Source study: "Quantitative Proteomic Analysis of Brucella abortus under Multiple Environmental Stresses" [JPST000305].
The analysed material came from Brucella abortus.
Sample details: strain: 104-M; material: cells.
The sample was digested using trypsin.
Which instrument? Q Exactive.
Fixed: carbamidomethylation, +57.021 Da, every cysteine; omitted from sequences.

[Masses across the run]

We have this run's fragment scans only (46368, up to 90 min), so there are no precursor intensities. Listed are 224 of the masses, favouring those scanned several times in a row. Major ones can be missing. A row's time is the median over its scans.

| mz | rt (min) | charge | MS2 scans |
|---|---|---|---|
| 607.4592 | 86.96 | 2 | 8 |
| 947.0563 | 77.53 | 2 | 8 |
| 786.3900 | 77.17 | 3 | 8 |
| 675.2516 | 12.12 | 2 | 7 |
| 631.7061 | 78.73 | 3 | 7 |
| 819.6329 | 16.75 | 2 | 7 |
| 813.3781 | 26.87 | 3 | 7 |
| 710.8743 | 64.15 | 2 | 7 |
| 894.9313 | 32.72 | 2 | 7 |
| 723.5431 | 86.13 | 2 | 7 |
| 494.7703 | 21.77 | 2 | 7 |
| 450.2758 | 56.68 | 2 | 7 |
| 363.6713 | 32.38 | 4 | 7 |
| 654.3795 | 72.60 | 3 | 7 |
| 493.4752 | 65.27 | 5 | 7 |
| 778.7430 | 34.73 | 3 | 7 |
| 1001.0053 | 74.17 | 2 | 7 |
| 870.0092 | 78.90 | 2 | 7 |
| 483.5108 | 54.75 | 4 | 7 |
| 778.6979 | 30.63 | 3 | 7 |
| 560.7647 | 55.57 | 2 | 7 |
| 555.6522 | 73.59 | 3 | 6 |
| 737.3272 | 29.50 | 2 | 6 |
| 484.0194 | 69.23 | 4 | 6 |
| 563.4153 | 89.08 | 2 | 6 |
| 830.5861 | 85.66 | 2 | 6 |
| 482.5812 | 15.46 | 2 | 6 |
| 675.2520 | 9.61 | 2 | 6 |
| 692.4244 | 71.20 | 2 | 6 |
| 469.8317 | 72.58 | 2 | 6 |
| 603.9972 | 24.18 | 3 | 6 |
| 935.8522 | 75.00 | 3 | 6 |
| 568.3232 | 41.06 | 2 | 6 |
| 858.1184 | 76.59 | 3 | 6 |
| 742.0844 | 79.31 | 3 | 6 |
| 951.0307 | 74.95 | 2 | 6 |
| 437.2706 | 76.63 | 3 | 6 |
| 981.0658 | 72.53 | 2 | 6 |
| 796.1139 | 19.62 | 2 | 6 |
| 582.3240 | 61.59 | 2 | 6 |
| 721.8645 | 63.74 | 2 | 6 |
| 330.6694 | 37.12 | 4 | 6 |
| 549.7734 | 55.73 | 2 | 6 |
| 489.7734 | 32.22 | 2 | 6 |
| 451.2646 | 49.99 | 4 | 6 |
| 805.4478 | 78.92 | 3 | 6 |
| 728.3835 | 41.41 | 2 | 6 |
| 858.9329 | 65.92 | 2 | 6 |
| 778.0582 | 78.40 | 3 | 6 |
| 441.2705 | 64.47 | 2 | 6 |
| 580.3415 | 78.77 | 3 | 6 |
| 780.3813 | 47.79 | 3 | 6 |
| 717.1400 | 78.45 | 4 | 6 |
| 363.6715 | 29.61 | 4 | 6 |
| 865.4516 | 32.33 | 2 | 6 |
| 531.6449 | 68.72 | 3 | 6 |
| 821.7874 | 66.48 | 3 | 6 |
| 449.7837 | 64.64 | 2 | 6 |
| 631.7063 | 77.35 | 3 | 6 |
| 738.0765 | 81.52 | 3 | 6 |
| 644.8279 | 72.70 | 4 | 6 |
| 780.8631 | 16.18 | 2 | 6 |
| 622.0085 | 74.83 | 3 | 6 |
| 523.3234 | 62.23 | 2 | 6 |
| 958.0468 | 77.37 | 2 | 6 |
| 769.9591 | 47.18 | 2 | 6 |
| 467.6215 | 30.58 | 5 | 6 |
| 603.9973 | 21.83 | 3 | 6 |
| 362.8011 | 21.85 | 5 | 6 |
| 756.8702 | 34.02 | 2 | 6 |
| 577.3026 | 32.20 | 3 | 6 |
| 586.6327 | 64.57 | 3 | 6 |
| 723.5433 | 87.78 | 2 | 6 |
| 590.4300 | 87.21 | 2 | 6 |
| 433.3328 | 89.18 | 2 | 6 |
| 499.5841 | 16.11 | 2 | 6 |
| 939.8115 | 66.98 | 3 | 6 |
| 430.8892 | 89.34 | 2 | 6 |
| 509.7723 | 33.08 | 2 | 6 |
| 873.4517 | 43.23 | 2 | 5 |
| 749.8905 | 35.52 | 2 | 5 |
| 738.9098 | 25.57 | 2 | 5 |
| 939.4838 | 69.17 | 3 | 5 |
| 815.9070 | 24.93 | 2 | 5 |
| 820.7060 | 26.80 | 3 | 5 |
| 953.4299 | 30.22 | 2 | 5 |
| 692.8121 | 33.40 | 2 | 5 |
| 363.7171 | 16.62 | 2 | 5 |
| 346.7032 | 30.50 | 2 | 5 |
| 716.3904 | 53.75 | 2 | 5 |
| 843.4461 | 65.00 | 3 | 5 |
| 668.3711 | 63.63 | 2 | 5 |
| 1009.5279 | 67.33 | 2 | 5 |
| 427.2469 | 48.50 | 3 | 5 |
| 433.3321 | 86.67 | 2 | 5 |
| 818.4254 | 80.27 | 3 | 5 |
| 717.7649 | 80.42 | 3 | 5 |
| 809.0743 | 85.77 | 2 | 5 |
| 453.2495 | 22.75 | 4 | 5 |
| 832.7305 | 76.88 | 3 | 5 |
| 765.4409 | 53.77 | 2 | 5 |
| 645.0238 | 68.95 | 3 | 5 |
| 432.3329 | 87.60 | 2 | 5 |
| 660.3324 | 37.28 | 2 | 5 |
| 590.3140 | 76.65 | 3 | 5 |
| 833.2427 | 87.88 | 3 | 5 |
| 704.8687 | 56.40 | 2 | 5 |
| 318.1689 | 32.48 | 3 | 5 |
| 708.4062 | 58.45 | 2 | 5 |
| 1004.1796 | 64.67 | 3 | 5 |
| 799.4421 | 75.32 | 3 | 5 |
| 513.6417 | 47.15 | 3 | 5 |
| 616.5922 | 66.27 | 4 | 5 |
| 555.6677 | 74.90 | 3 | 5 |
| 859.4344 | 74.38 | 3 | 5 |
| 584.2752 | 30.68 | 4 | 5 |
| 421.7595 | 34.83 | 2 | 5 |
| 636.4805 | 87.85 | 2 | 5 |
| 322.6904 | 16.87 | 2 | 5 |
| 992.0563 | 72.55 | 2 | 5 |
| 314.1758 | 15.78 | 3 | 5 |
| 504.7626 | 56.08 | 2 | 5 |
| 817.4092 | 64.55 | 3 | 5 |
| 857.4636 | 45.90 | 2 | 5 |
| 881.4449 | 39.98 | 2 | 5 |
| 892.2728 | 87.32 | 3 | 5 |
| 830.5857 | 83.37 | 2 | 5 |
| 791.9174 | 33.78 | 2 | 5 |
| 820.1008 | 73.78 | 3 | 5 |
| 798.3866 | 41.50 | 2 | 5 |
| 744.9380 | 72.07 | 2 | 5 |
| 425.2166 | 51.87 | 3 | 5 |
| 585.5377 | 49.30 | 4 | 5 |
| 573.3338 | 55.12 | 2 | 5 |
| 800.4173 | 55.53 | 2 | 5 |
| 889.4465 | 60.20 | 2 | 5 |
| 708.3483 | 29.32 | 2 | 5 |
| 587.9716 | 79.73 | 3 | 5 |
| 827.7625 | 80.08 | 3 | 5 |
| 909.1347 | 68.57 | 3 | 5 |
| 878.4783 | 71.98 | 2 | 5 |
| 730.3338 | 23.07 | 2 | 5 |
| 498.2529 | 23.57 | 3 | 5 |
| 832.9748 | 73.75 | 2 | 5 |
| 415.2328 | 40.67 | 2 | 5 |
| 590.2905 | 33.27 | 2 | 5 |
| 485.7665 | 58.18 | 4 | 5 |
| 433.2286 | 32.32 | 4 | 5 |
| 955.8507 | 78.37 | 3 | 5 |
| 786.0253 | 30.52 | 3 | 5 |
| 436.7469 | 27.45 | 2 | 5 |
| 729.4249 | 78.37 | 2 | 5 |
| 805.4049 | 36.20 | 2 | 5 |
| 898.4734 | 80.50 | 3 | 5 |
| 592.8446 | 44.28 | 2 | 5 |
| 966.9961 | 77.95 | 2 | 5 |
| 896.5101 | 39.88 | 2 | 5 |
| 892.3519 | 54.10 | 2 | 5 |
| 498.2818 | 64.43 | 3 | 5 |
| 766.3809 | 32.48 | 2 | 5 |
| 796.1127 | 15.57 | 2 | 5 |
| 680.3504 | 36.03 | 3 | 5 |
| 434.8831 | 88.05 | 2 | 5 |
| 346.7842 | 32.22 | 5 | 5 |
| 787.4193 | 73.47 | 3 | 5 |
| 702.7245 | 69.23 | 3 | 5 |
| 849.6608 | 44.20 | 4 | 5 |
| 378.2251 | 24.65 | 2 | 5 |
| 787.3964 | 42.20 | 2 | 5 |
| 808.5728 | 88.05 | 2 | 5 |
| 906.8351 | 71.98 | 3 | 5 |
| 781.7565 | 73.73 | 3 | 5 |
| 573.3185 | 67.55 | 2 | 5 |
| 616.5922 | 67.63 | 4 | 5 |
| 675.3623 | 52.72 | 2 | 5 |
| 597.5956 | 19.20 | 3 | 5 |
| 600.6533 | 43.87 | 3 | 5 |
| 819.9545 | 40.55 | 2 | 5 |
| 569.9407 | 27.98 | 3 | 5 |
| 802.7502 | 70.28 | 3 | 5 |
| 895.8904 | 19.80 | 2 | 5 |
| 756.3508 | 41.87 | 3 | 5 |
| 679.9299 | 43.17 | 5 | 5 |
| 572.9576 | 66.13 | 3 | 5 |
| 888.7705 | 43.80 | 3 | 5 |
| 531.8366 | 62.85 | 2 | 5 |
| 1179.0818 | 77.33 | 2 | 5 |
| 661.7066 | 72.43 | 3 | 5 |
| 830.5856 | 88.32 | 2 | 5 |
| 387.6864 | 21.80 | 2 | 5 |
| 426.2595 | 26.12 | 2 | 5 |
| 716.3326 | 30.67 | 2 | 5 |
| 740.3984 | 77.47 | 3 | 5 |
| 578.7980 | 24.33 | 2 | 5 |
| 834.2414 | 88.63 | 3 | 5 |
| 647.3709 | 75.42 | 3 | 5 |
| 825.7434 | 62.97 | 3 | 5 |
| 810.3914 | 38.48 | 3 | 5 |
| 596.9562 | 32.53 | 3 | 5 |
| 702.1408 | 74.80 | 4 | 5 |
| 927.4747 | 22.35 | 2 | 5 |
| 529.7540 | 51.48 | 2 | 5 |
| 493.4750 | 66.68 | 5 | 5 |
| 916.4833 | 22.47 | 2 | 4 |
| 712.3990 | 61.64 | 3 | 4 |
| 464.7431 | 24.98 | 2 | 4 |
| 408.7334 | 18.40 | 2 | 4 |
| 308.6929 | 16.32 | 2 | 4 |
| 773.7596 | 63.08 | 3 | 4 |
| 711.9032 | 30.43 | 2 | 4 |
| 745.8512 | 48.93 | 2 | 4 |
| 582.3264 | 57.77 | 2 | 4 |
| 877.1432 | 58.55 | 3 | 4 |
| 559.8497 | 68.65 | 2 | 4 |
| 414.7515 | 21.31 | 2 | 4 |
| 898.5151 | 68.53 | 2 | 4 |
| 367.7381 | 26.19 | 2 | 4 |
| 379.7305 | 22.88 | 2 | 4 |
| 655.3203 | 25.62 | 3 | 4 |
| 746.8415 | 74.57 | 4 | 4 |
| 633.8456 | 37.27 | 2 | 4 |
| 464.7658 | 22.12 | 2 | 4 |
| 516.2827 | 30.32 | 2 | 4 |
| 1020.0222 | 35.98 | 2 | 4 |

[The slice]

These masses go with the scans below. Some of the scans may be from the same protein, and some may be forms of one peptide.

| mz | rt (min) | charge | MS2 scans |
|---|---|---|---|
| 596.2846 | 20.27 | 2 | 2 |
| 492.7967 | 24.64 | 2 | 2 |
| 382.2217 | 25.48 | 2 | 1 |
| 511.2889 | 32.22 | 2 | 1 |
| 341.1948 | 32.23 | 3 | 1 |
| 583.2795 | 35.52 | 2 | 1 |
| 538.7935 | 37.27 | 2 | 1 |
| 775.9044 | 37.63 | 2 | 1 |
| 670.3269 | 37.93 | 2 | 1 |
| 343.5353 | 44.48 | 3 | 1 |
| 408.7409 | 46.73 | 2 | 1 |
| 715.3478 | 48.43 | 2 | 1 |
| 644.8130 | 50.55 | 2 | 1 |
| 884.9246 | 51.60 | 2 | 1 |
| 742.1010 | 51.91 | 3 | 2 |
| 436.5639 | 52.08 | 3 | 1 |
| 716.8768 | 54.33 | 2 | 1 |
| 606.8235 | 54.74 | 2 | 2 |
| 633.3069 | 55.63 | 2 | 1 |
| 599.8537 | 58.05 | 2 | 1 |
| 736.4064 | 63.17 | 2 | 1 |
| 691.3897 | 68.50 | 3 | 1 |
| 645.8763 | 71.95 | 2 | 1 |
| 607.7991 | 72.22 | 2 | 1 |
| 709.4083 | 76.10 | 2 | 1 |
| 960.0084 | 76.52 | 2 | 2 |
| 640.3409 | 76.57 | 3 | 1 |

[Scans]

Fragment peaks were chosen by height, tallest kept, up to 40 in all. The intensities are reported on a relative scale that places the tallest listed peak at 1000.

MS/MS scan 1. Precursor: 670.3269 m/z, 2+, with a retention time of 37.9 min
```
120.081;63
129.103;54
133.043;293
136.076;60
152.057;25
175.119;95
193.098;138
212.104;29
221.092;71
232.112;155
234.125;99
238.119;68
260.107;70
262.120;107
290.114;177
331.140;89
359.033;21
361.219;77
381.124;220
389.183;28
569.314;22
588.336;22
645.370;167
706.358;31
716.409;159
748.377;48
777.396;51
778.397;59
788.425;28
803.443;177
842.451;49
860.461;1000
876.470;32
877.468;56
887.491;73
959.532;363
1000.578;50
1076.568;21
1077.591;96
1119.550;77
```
Assigned peaks: 133.043 (imm C(cam)) | 136.076 (imm Y) | 175.119 (y1) | 193.098 (a2) | 221.092 (b2) | 232.112 (int. CV-CO) | 260.107 (int. CV) | 361.219 (y3) | 381.124 (b3) | 645.370 (y6) | 716.409 (y7) | 803.443 (y8) | 842.451 (y9-H2O) | 860.461 (y9) | 959.532 (y10) | 1119.550 (y11)
Putative IDs: {"GYCVGSAGNISVR": "very high, 99%"}

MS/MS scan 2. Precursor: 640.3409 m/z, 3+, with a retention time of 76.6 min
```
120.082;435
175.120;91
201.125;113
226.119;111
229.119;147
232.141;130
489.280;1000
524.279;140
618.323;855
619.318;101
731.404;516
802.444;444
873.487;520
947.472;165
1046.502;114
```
Assigned peaks: 120.082 (imm F) | 175.120 (y1) | 201.125 (a2) | 226.119 (int. PQ) | 229.119 (b2) | 232.141 (y2) | 489.280 (y5) | 618.323 (y6) | 731.404 (y7) | 802.444 (y8) | 873.487 (y9) | 947.472 (b9)
Putative IDs: {"LDFFPQAGAVAAIEGSLGR": "very high, 99%"}

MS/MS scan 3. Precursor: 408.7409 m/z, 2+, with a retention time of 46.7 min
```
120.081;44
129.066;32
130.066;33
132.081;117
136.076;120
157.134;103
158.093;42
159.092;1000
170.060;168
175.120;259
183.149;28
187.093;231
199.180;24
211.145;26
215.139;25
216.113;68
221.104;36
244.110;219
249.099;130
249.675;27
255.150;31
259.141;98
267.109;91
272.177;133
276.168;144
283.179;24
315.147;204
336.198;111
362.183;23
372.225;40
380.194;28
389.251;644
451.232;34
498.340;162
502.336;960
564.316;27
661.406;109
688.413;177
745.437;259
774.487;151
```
Assigned peaks: 129.066 (b2) | 158.093 (y1-NH3) | 159.092 (imm W) | 175.120 (y1) | 215.139 (int. LT) | 216.113 (int. GW-CO) | 244.110 (int. GW) | 259.141 (y2-NH3) | 276.168 (y2) | 315.147 (b3) | 336.198 (y5-NH3 2+) | 372.225 (y3-NH3) | 389.251 (y3) | 502.336 (y4) | 688.413 (y5) | 745.437 (y6)
Putative IDs: {"AGWILTR": "very high, 99%"}
Likely also present: AIEHIYPLIR/3 at m/z 408.91, with 451.232 (b4) | 498.340 (y4) | 564.316 (b5) | 661.406 (y5) | 774.487 (y6)

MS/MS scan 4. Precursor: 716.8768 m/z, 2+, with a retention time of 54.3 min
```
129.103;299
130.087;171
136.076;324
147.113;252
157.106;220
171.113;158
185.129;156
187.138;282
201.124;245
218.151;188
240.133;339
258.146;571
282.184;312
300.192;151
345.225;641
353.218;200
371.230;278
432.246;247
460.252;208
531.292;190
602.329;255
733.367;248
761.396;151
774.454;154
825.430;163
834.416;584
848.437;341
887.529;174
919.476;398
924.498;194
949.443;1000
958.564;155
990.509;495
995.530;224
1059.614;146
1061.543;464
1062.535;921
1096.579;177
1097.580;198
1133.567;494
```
Assigned peaks: 171.113 (int. VA) | 185.129 (int. AL) | 201.124 (b2) | 240.133 (int. SVA-H2O) | 258.146 (int. SVA) | 282.184 (b3-H2O) | 300.192 (b3) | 345.225 (y3) | 353.218 (b4-H2O) | 371.230 (b4) | 460.252 (y4) | 531.292 (y5) | 602.329 (y6) | 733.367 (y7) | 834.416 (y8) | 949.443 (y9) | 1062.535 (y10) | 1133.567 (y11)
Putative IDs: {"ISVALDTMAAN(+0.98)GLR": "very high, 99%"}

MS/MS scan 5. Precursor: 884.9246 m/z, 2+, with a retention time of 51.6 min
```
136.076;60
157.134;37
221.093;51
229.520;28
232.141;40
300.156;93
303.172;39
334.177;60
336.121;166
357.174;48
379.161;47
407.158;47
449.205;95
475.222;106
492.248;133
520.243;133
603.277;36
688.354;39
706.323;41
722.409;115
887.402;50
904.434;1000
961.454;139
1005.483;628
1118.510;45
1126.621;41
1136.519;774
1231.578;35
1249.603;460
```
Assigned peaks: 136.076 (imm Y) | 157.134 (a2) | 221.093 (int. GY) | 232.141 (y2) | 300.156 (b3) | 334.177 (int. GYL) | 336.121 (int. DGY) | 357.174 (b4) | 407.158 (int. ADGY) | 449.205 (int. DGYL) | 492.248 (a5) | 520.243 (b5) | 706.323 (y6) | 887.402 (y8-NH3) | 904.434 (y8) | 1005.483 (y9) | 1118.510 (y10-H2O) | 1136.519 (y10) | 1231.578 (y11-H2O) | 1249.603 (y11)
Putative IDs: {"LADGYLMTPTNSCLGR": "very high, 99%"}

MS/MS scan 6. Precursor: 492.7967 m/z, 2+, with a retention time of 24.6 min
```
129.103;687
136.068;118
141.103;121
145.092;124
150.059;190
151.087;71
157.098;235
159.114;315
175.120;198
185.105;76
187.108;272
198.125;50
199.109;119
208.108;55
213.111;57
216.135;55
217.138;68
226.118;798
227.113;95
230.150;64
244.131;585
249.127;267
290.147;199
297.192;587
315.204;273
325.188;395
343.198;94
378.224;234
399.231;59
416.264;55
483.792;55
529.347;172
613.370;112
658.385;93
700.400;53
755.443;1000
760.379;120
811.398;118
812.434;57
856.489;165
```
Assigned peaks: 175.120 (y1) | 230.150 (b2) | 378.224 (y6 2+) | 399.231 (y3-NH3) | 416.264 (y3) | 483.792 (precursor-H2O 2+) | 529.347 (y4) | 658.385 (y5) | 755.443 (y6) | 856.489 (y7)
Putative IDs: {"KTPELLQR": "very high, 99%"}

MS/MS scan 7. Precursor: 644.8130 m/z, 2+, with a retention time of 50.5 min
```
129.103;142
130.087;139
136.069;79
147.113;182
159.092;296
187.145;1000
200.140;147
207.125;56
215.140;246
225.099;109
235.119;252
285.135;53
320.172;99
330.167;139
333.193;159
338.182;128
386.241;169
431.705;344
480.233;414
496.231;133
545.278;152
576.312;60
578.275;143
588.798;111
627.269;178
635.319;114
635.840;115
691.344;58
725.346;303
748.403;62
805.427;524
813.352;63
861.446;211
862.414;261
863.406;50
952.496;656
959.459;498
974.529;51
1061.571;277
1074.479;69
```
Assigned peaks: 129.103 (y1-H2O) | 130.087 (y1-NH3) | 147.113 (y1) | 159.092 (imm W) | 187.145 (a2) | 207.125 (int. PH-CO) | 215.140 (b2) | 235.119 (int. PH) | 285.135 (int. HF) | 330.167 (b3) | 333.193 (y2) | 431.705 (y6 2+) | 480.233 (y7 2+) | 496.231 (int. PHFN) | 578.275 (y4) | 627.269 (int. PHFNM) | 725.346 (y5) | 813.352 (int. PHFNMW) | 862.414 (y6) | 959.459 (y7) | 1074.479 (y8)
Putative IDs: {"TLDPHFNMWK": "very high, 99%"}
Likely also present: ISHFGLLEMSR/2 at m/z 645.34, with 338.182 (b3) | 635.319 (y5) | 748.403 (y6) | 805.427 (y7) | 952.496 (y8)

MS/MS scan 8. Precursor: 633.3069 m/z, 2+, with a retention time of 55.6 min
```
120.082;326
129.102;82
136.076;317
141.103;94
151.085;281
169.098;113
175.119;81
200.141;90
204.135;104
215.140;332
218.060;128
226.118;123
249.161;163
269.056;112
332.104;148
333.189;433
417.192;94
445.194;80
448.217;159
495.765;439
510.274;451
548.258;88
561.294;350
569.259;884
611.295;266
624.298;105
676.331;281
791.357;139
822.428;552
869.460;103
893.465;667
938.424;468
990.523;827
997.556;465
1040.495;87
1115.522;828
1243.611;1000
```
Assigned peaks: 175.119 (y1) | 333.189 (y3) | 417.192 (b3) | 448.217 (y4) | 624.298 (precursor-H2O 2+)
Putative IDs: {"(+42.01)-MRSRTGSDASR": "moderate, 65%"}

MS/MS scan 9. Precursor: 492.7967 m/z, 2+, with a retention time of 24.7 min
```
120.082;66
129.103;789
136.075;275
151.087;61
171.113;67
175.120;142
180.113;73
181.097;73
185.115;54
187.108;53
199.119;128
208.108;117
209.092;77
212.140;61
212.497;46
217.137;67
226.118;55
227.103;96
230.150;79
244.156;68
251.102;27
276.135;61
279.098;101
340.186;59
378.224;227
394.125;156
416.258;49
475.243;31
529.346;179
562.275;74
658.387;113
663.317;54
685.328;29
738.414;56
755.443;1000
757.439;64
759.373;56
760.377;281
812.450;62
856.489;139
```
The same precursor as scan 6 and at about the same time. Recurring here: scan 6's b2, y1, y3, y4, y5, y6, y6 2+ and y7.
Assigned peaks: 175.120 (y1) | 212.140 (b2-H2O) | 230.150 (b2) | 340.186 (int. PEL) | 378.224 (y6 2+) | 416.258 (y3) | 529.346 (y4) | 658.387 (y5) | 738.414 (y6-NH3) | 755.443 (y6) | 856.489 (y7)
Putative IDs: {"KTPELLQR": "very high, 99%"}

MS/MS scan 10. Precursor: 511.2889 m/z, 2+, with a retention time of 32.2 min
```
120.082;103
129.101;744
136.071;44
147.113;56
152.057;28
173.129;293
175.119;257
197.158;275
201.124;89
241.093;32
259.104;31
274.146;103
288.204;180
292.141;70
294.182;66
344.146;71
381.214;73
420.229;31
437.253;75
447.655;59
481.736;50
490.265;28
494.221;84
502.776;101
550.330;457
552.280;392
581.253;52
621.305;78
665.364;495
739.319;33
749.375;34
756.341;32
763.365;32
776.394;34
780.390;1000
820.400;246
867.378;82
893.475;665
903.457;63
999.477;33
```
Assigned peaks: 175.119 (y1) | 344.146 (int. IDD) | 420.229 (y3-NH3) | 437.253 (y3) | 502.776 (precursor-NH3 2+) | 665.364 (y5) | 763.365 (y6-NH3) | 780.390 (y6) | 893.475 (y7)
Putative IDs: {"KIDDLYVR": "very high, 99%"}
Likely also present: GPHMASTGQIGNSFK/3 at m/z 511.25, with 147.113 (y1) | 292.141 (b3) | 294.182 (y2) | 381.214 (y3) | 494.221 (b5) | 552.280 (y5) | 581.253 (b6) | 739.319 (b8) | 867.378 (b9)

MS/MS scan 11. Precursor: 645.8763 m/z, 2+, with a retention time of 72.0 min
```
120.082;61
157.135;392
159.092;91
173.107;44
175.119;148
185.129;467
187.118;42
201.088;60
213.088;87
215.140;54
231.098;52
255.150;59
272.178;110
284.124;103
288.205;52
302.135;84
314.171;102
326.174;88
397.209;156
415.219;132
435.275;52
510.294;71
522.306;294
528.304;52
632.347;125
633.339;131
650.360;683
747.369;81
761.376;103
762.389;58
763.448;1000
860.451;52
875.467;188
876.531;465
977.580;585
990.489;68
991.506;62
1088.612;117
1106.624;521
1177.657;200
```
Assigned peaks: 120.082 (imm F) | 157.135 (a2) | 175.119 (y1) | 185.129 (b2) | 201.088 (int. AE) | 213.088 (int. ET-H2O) | 215.140 (int. TL) | 231.098 (int. ET) | 284.124 (int. AET-H2O) | 288.205 (y2) | 302.135 (int. AET) | 314.171 (b3) | 397.209 (b4-H2O) | 415.219 (b4) | 435.275 (y3) | 510.294 (b5-H2O) | 522.306 (y4) | 528.304 (b5) | 632.347 (y5-H2O) | 633.339 (y5-NH3) | 650.360 (y5) | 763.448 (y6) | 876.531 (y7) | 977.580 (y8) | 1088.612 (y9-H2O) | 1106.624 (y9) | 1177.657 (y10)
Putative IDs: {"LAETLIQSFLR": "very high, 99%"}

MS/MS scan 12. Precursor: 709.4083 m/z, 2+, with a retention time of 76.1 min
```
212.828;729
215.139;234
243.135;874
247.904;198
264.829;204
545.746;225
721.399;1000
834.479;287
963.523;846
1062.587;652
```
Assigned peaks: 215.139 (a2) | 243.135 (b2) | 721.399 (y7) | 834.479 (y8) | 963.523 (y9) | 1062.587 (y10)
Putative IDs: {"ELIVELGASLFAR": "high, 90%"}

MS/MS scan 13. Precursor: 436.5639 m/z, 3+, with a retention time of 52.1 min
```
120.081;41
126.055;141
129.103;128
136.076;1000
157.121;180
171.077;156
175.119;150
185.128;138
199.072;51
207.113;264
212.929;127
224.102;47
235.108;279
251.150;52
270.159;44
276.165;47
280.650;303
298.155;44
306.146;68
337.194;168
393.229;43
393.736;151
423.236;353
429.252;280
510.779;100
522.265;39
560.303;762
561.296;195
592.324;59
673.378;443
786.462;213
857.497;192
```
Assigned peaks: 120.081 (imm F) | 136.076 (imm Y) | 175.119 (y1) | 185.128 (int. AL) | 199.072 (b2-H2O) | 207.113 (int. AY-CO) | 235.108 (int. AY) | 251.150 (int. LH) | 276.165 (y2) | 280.650 (y4 2+) | 306.146 (int. AYA) | 337.194 (y5 2+) | 393.736 (y6 2+) | 423.236 (y3) | 429.252 (y7 2+) | 510.779 (y8 2+) | 560.303 (y4) | 673.378 (y5) | 786.462 (y6) | 857.497 (y7)
Putative IDs: {"ESAYALLHFTR": "very high, 99%"}

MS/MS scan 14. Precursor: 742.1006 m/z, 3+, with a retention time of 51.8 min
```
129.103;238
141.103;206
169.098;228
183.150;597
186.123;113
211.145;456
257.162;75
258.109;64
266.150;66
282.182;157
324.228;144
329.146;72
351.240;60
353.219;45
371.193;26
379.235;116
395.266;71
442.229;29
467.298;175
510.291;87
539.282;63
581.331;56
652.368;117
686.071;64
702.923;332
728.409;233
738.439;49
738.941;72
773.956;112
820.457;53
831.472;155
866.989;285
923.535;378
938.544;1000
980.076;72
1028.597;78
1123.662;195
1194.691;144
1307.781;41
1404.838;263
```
Assigned peaks: none made
Putative IDs: no reliable match

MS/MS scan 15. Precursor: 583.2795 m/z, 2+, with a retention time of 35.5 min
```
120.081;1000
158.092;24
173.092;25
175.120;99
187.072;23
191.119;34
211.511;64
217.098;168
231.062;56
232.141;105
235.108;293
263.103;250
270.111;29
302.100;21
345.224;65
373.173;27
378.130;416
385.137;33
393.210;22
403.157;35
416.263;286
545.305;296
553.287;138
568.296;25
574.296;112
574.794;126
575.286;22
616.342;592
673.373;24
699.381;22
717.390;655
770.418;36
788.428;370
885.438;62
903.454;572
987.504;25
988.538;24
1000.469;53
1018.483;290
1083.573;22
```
Assigned peaks: 120.081 (imm F) | 158.092 (y1-NH3) | 173.092 (int. AT) | 175.120 (y1) | 187.072 (int. DA) | 231.062 (int. DD) | 232.141 (y2) | 235.108 (a2) | 263.103 (b2) | 302.100 (int. DDA) | 345.224 (y3) | 373.173 (int. ATAE) | 378.130 (b3) | 416.263 (y4) | 545.305 (y5) | 616.342 (y6) | 699.381 (y7-H2O) | 717.390 (y7) | 770.418 (y8-H2O) | 788.428 (y8) | 885.438 (y9-H2O) | 903.454 (y9) | 1000.469 (y10-H2O) | 1018.483 (y10)
Putative IDs: {"FDDATAEAIGR": "very high, 99%"}

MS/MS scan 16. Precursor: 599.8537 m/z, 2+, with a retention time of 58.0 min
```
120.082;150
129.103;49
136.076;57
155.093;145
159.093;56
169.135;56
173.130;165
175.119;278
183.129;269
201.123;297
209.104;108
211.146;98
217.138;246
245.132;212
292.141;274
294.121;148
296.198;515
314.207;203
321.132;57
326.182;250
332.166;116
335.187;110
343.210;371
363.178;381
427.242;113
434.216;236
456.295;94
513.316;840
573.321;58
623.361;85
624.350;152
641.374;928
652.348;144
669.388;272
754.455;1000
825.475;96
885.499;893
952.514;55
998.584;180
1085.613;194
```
Assigned peaks: 173.130 (a2) | 175.119 (y1) | 201.123 (b2) | 211.146 (int. LP) | 217.138 (int. IM-CO) | 245.132 (int. IM) | 296.198 (b3-H2O) | 314.207 (b3) | 326.182 (y3-NH3) | 332.166 (int. SIM) | 343.210 (y3) | 427.242 (b4-H2O) | 456.295 (y4) | 513.316 (y5) | 624.350 (y6-NH3) | 641.374 (y6) | 754.455 (y7) | 885.499 (y8) | 998.584 (y9) | 1085.613 (y10)
Putative IDs: {"LSIMLQGLPAR": "very high, 99%"}

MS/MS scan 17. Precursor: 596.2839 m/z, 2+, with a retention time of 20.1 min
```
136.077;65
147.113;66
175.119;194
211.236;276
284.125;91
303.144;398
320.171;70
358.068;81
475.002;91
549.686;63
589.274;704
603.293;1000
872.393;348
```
Assigned peaks: 136.077 (imm Y) | 175.119 (y1) | 284.125 (int. DPA) | 303.144 (b2-NH3) | 320.171 (b2) | 589.274 (b5) | 603.293 (y5) | 872.393 (y8)
Putative IDs: {"YRPGDPAMER": "moderate, 80%"}

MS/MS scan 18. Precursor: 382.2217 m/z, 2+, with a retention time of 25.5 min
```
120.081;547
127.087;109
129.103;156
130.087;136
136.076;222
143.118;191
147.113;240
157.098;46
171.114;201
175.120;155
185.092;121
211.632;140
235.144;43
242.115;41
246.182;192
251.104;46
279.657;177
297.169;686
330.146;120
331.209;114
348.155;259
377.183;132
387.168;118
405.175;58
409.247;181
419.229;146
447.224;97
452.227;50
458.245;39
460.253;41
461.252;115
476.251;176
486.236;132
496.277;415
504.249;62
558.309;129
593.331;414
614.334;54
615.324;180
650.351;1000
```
Assigned peaks: 129.103 (y1-H2O) | 130.087 (y1-NH3) | 136.076 (imm Y) | 143.118 (a2) | 147.113 (y1) | 157.098 (int. PS-CO) | 171.114 (b2) | 185.092 (int. PS) | 242.115 (int. GPS) | 246.182 (y2) | 251.104 (int. SY) | 297.169 (y5 2+) | 330.146 (int. PSY-H2O) | 348.155 (int. PSY) | 405.175 (int. GPSY) | 409.247 (y3) | 447.224 (int. PSYV) | 496.277 (y4) | 593.331 (y5) | 650.351 (y6)
Putative IDs: {"LGPSYVK": "very high, 99%"}

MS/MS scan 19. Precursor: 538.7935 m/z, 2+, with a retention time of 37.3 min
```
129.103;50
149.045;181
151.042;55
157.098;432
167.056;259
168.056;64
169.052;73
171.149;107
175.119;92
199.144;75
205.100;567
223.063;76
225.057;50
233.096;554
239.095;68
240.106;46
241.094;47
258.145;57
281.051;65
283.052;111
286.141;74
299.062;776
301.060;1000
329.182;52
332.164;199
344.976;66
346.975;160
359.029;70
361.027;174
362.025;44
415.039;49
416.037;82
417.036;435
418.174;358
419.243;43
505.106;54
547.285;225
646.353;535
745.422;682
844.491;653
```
Assigned peaks: 129.103 (int. GV-CO) | 157.098 (int. GV) | 171.149 (int. VV-CO) | 175.119 (y1) | 199.144 (int. VV) | 205.100 (a2) | 233.096 (b2) | 286.141 (int. VEG) | 332.164 (b3) | 547.285 (y5) | 646.353 (y6) | 745.422 (y7) | 844.491 (y8)
Putative IDs: {"TMVVVEGVSR": "very high, 99%"}

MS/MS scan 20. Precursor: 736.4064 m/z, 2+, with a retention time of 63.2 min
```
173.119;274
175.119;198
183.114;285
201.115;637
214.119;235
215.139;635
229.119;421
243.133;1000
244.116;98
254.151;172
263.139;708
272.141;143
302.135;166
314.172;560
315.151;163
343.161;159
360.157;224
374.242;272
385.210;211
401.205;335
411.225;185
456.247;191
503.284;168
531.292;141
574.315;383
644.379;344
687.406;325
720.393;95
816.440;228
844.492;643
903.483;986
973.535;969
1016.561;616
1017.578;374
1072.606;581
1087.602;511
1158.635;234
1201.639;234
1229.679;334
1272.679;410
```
Assigned peaks: 214.119 (int. AAA) | 215.139 (a2) | 243.133 (b2) | 314.172 (b3) | 343.161 (int. EAAA) | 374.242 (y3) | 385.210 (b4) | 401.205 (int. ALSE) | 456.247 (b5) | 503.284 (y4) | 574.315 (y5) | 687.406 (y6) | 816.440 (y7) | 903.483 (y8) | 1016.561 (y9) | 1087.602 (y10) | 1158.635 (y11) | 1229.679 (y12)
Putative IDs: {"LEAAALSEIAENIK": "very high, 99%"}

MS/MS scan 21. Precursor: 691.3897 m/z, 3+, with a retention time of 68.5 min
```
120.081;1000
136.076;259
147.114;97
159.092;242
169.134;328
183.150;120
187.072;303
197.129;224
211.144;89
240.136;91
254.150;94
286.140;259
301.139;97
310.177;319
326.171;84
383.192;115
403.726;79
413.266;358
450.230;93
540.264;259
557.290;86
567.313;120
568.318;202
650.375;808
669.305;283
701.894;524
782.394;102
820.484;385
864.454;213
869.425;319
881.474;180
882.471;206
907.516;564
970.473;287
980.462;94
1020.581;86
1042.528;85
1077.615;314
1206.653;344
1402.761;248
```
Assigned peaks: 187.072 (b2) | 286.140 (b3) | 326.171 (int. PVE) | 383.192 (int. PVEG) | 557.290 (b6) | 650.375 (y6) | 701.894 (y14 2+) | 820.484 (y8) | 907.516 (y9) | 1020.581 (y10) | 1077.615 (y11) | 1206.653 (y12) | 1402.761 (y14)
Putative IDs: {"EGVISALPVEGLSGLPALGHR": "very high, 99%"}
Likely also present: IPLENIGSGFATSLETEYK/3 at m/z 690.35, with 147.114 (y1) | 211.144 (b2) | 310.177 (y2) | 540.264 (y4) | 567.313 (b5) | 669.305 (y5) | 782.394 (y6) | 869.425 (y7) | 881.474 (b9) | 970.473 (y8)

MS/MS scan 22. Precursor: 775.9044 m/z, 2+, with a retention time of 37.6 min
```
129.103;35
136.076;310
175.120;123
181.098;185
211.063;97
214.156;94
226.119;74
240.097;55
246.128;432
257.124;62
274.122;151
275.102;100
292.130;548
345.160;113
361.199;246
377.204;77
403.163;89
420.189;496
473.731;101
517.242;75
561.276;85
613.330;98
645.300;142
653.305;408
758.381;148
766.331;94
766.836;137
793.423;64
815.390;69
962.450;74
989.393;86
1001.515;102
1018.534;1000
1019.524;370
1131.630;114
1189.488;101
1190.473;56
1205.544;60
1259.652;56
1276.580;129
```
Assigned peaks: 129.103 (y1-H2O) | 136.076 (imm Y) | 226.119 (int. PQ) | 257.124 (int. QQ) | 274.122 (b2-H2O) | 275.102 (b2-NH3) | 292.130 (b2) | 403.163 (b3-NH3) | 420.189 (b3) | 517.242 (int. PQYQ) | 613.330 (y5-NH3) | 645.300 (int. PQYQQ) | 758.381 (b6) | 793.423 (y6) | 1001.515 (y8-NH3) | 1018.534 (y8)
Putative IDs: {"YQQIPQYQQINK": "high, 90%"}

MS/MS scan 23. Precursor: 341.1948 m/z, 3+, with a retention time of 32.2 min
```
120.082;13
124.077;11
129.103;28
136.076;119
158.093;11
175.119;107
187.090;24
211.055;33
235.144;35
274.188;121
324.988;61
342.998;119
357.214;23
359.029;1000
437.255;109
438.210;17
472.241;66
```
Assigned peaks: 136.076 (imm Y) | 158.093 (y1-NH3) | 175.119 (y1) | 274.188 (y2) | 357.214 (b3) | 437.255 (y3) | 472.241 (b4)
Putative IDs: {"KIDDLYVR": "very high, 99%"}

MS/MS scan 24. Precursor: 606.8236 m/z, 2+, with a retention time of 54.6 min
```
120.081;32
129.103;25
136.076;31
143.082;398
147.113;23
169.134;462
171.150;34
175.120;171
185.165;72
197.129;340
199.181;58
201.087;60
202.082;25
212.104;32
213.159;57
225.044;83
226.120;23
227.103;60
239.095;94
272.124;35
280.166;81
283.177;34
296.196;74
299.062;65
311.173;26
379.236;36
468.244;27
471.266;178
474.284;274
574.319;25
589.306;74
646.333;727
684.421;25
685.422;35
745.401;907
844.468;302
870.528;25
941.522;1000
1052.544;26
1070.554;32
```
Assigned peaks: 143.082 (b2) | 169.134 (int. PV-CO) | 175.120 (y1) | 197.129 (int. PV) | 201.087 (int. AE) | 227.103 (int. EP) | 272.124 (b3) | 296.196 (int. PVV) | 468.244 (b5) | 471.266 (y8 2+) | 474.284 (y3) | 589.306 (y4) | 646.333 (y5) | 745.401 (y6) | 844.468 (y7) | 941.522 (y8) | 1052.544 (y9-H2O) | 1070.554 (y9)
Putative IDs: {"AAEPVVGDWIR": "very high, 99%"}

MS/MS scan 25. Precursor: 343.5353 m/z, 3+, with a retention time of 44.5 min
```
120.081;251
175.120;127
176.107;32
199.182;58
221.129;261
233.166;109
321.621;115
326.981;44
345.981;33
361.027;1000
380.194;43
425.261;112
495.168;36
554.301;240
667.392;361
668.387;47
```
Assigned peaks: 120.081 (imm F) | 175.120 (y1) | 221.129 (a2) | 380.194 (int. LEH) | 425.261 (y3) | 554.301 (y4) | 667.392 (y5)
Putative IDs: {"TFILEHIR": "very high, 99%"}

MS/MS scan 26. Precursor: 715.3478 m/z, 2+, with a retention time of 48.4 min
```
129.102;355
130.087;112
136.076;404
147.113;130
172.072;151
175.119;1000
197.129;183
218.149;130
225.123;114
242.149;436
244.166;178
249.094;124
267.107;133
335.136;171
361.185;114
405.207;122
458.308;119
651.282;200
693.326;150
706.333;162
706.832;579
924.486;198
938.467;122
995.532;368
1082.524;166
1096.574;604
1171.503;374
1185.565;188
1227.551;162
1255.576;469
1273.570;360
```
Assigned peaks: none made
Putative IDs: not identified

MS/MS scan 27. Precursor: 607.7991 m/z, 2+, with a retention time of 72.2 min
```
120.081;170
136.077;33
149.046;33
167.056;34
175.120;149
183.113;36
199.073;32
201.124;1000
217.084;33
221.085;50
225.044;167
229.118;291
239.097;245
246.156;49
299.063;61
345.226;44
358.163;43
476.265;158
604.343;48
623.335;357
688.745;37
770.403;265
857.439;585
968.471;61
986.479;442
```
Assigned peaks: 120.081 (imm F) | 175.120 (y1) | 199.073 (int. ES-H2O) | 201.124 (a2) | 217.084 (int. ES) | 229.118 (b2) | 246.156 (y2) | 345.226 (y3) | 358.163 (b3) | 476.265 (y4) | 623.335 (y5) | 770.403 (y6) | 857.439 (y7) | 968.471 (y8-H2O) | 986.479 (y8)
Putative IDs: {"DLESFFMVAR": "very high, 99%"}

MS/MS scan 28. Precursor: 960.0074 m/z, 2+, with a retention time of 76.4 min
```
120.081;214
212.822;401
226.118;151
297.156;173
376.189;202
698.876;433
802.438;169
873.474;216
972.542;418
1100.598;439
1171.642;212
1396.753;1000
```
Assigned peaks: 120.081 (imm F) | 226.118 (int. PQ) | 297.156 (int. PQA) | 376.189 (b3) | 698.876 (y15 2+) | 802.438 (y8) | 873.474 (y9) | 972.542 (y10) | 1100.598 (y12) | 1171.642 (y13) | 1396.753 (y15)
Putative IDs: {"LDFFPQAGAVAAIEGSLGR": "high, 90%"}

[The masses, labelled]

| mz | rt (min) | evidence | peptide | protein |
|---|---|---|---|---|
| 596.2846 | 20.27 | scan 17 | YRPGDPAMER (uncertain) | 3-oxo-tetronate 4-phosphate decarboxylase (Q579U8), if the peptide is right |
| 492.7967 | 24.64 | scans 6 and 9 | KTPELLQR | ubiB |
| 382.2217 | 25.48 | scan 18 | LGPSYVK | ubiB |
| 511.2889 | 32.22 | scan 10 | KIDDLYVR | ubiB |
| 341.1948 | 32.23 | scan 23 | KIDDLYVR | ubiB |
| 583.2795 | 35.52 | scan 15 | FDDATAEAIGR | ubiB |
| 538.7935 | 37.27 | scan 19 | TMVVVEGVSR | ubiB |
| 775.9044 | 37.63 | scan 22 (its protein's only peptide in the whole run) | YQQIPQYQQINK | ctaA (rests on one peptide) |
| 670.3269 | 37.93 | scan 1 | GYCVGSAGNISVR | 3-oxo-tetronate 4-phosphate decarboxylase (Q579U8) |
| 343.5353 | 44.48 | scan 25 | TFILEHIR | Transcriptional regulator, IclR family (Q579M4) |
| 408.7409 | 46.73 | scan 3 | AGWILTR | ubiB |
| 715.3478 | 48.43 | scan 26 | not assigned | - |
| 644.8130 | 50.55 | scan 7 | TLDPHFNMWK | ubiB |
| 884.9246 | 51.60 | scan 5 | LADGYLMTPTNSCLGR | 3-oxo-tetronate 4-phosphate decarboxylase (Q579U8) |
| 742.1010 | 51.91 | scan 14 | not assigned | - |
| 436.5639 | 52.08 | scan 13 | ESAYALLHFTR | ubiB |
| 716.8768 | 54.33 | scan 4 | ISVALDTMAAN(+0.98)GLR | ubiB |
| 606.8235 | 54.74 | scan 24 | AAEPVVGDWIR | ubiB |
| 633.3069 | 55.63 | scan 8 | (+42.01)-MRSRTGSDASR (uncertain) | Transcriptional regulator, IclR family (Q579M4), if the peptide is right |
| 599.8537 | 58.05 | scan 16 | LSIMLQGLPAR | 3-oxo-tetronate 4-phosphate decarboxylase (Q579U8) |
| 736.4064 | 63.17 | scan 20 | LEAAALSEIAENIK | ubiB |
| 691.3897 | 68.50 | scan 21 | EGVISALPVEGLSGLPALGHR | ubiB |
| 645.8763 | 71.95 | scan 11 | LAETLIQSFLR | ubiB |
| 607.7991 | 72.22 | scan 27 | DLESFFMVAR | ubiB |
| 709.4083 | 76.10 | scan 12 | ELIVELGASLFAR | 3-oxo-tetronate 4-phosphate decarboxylase (Q579U8) |
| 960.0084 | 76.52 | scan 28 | LDFFPQAGAVAAIEGSLGR | ubiB |
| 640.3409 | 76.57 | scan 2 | LDFFPQAGAVAAIEGSLGR | ubiB |

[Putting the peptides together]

- Scans 1, 5, 12 and 16: 4 peptides of 3-oxo-tetronate 4-phosphate decarboxylase (BruAb2_0140, Q579U8). These scans cover residues 8-49 and 185-195 of its 210 residues. Scan 17 may belong here too.
- Scans 2, 3, 4, 6, 7, 9, 10, 11, 13, 15, 18, 19, 20, 21, 23, 24, 27 and 28: 15 peptides of UbiB (ubiB, Q576Q1). These scans cover residues 13-40, 66-72, 99-125, 168-177, 210-223, 269-279, 406-436, 450-468 and 472-496 of its 527 residues.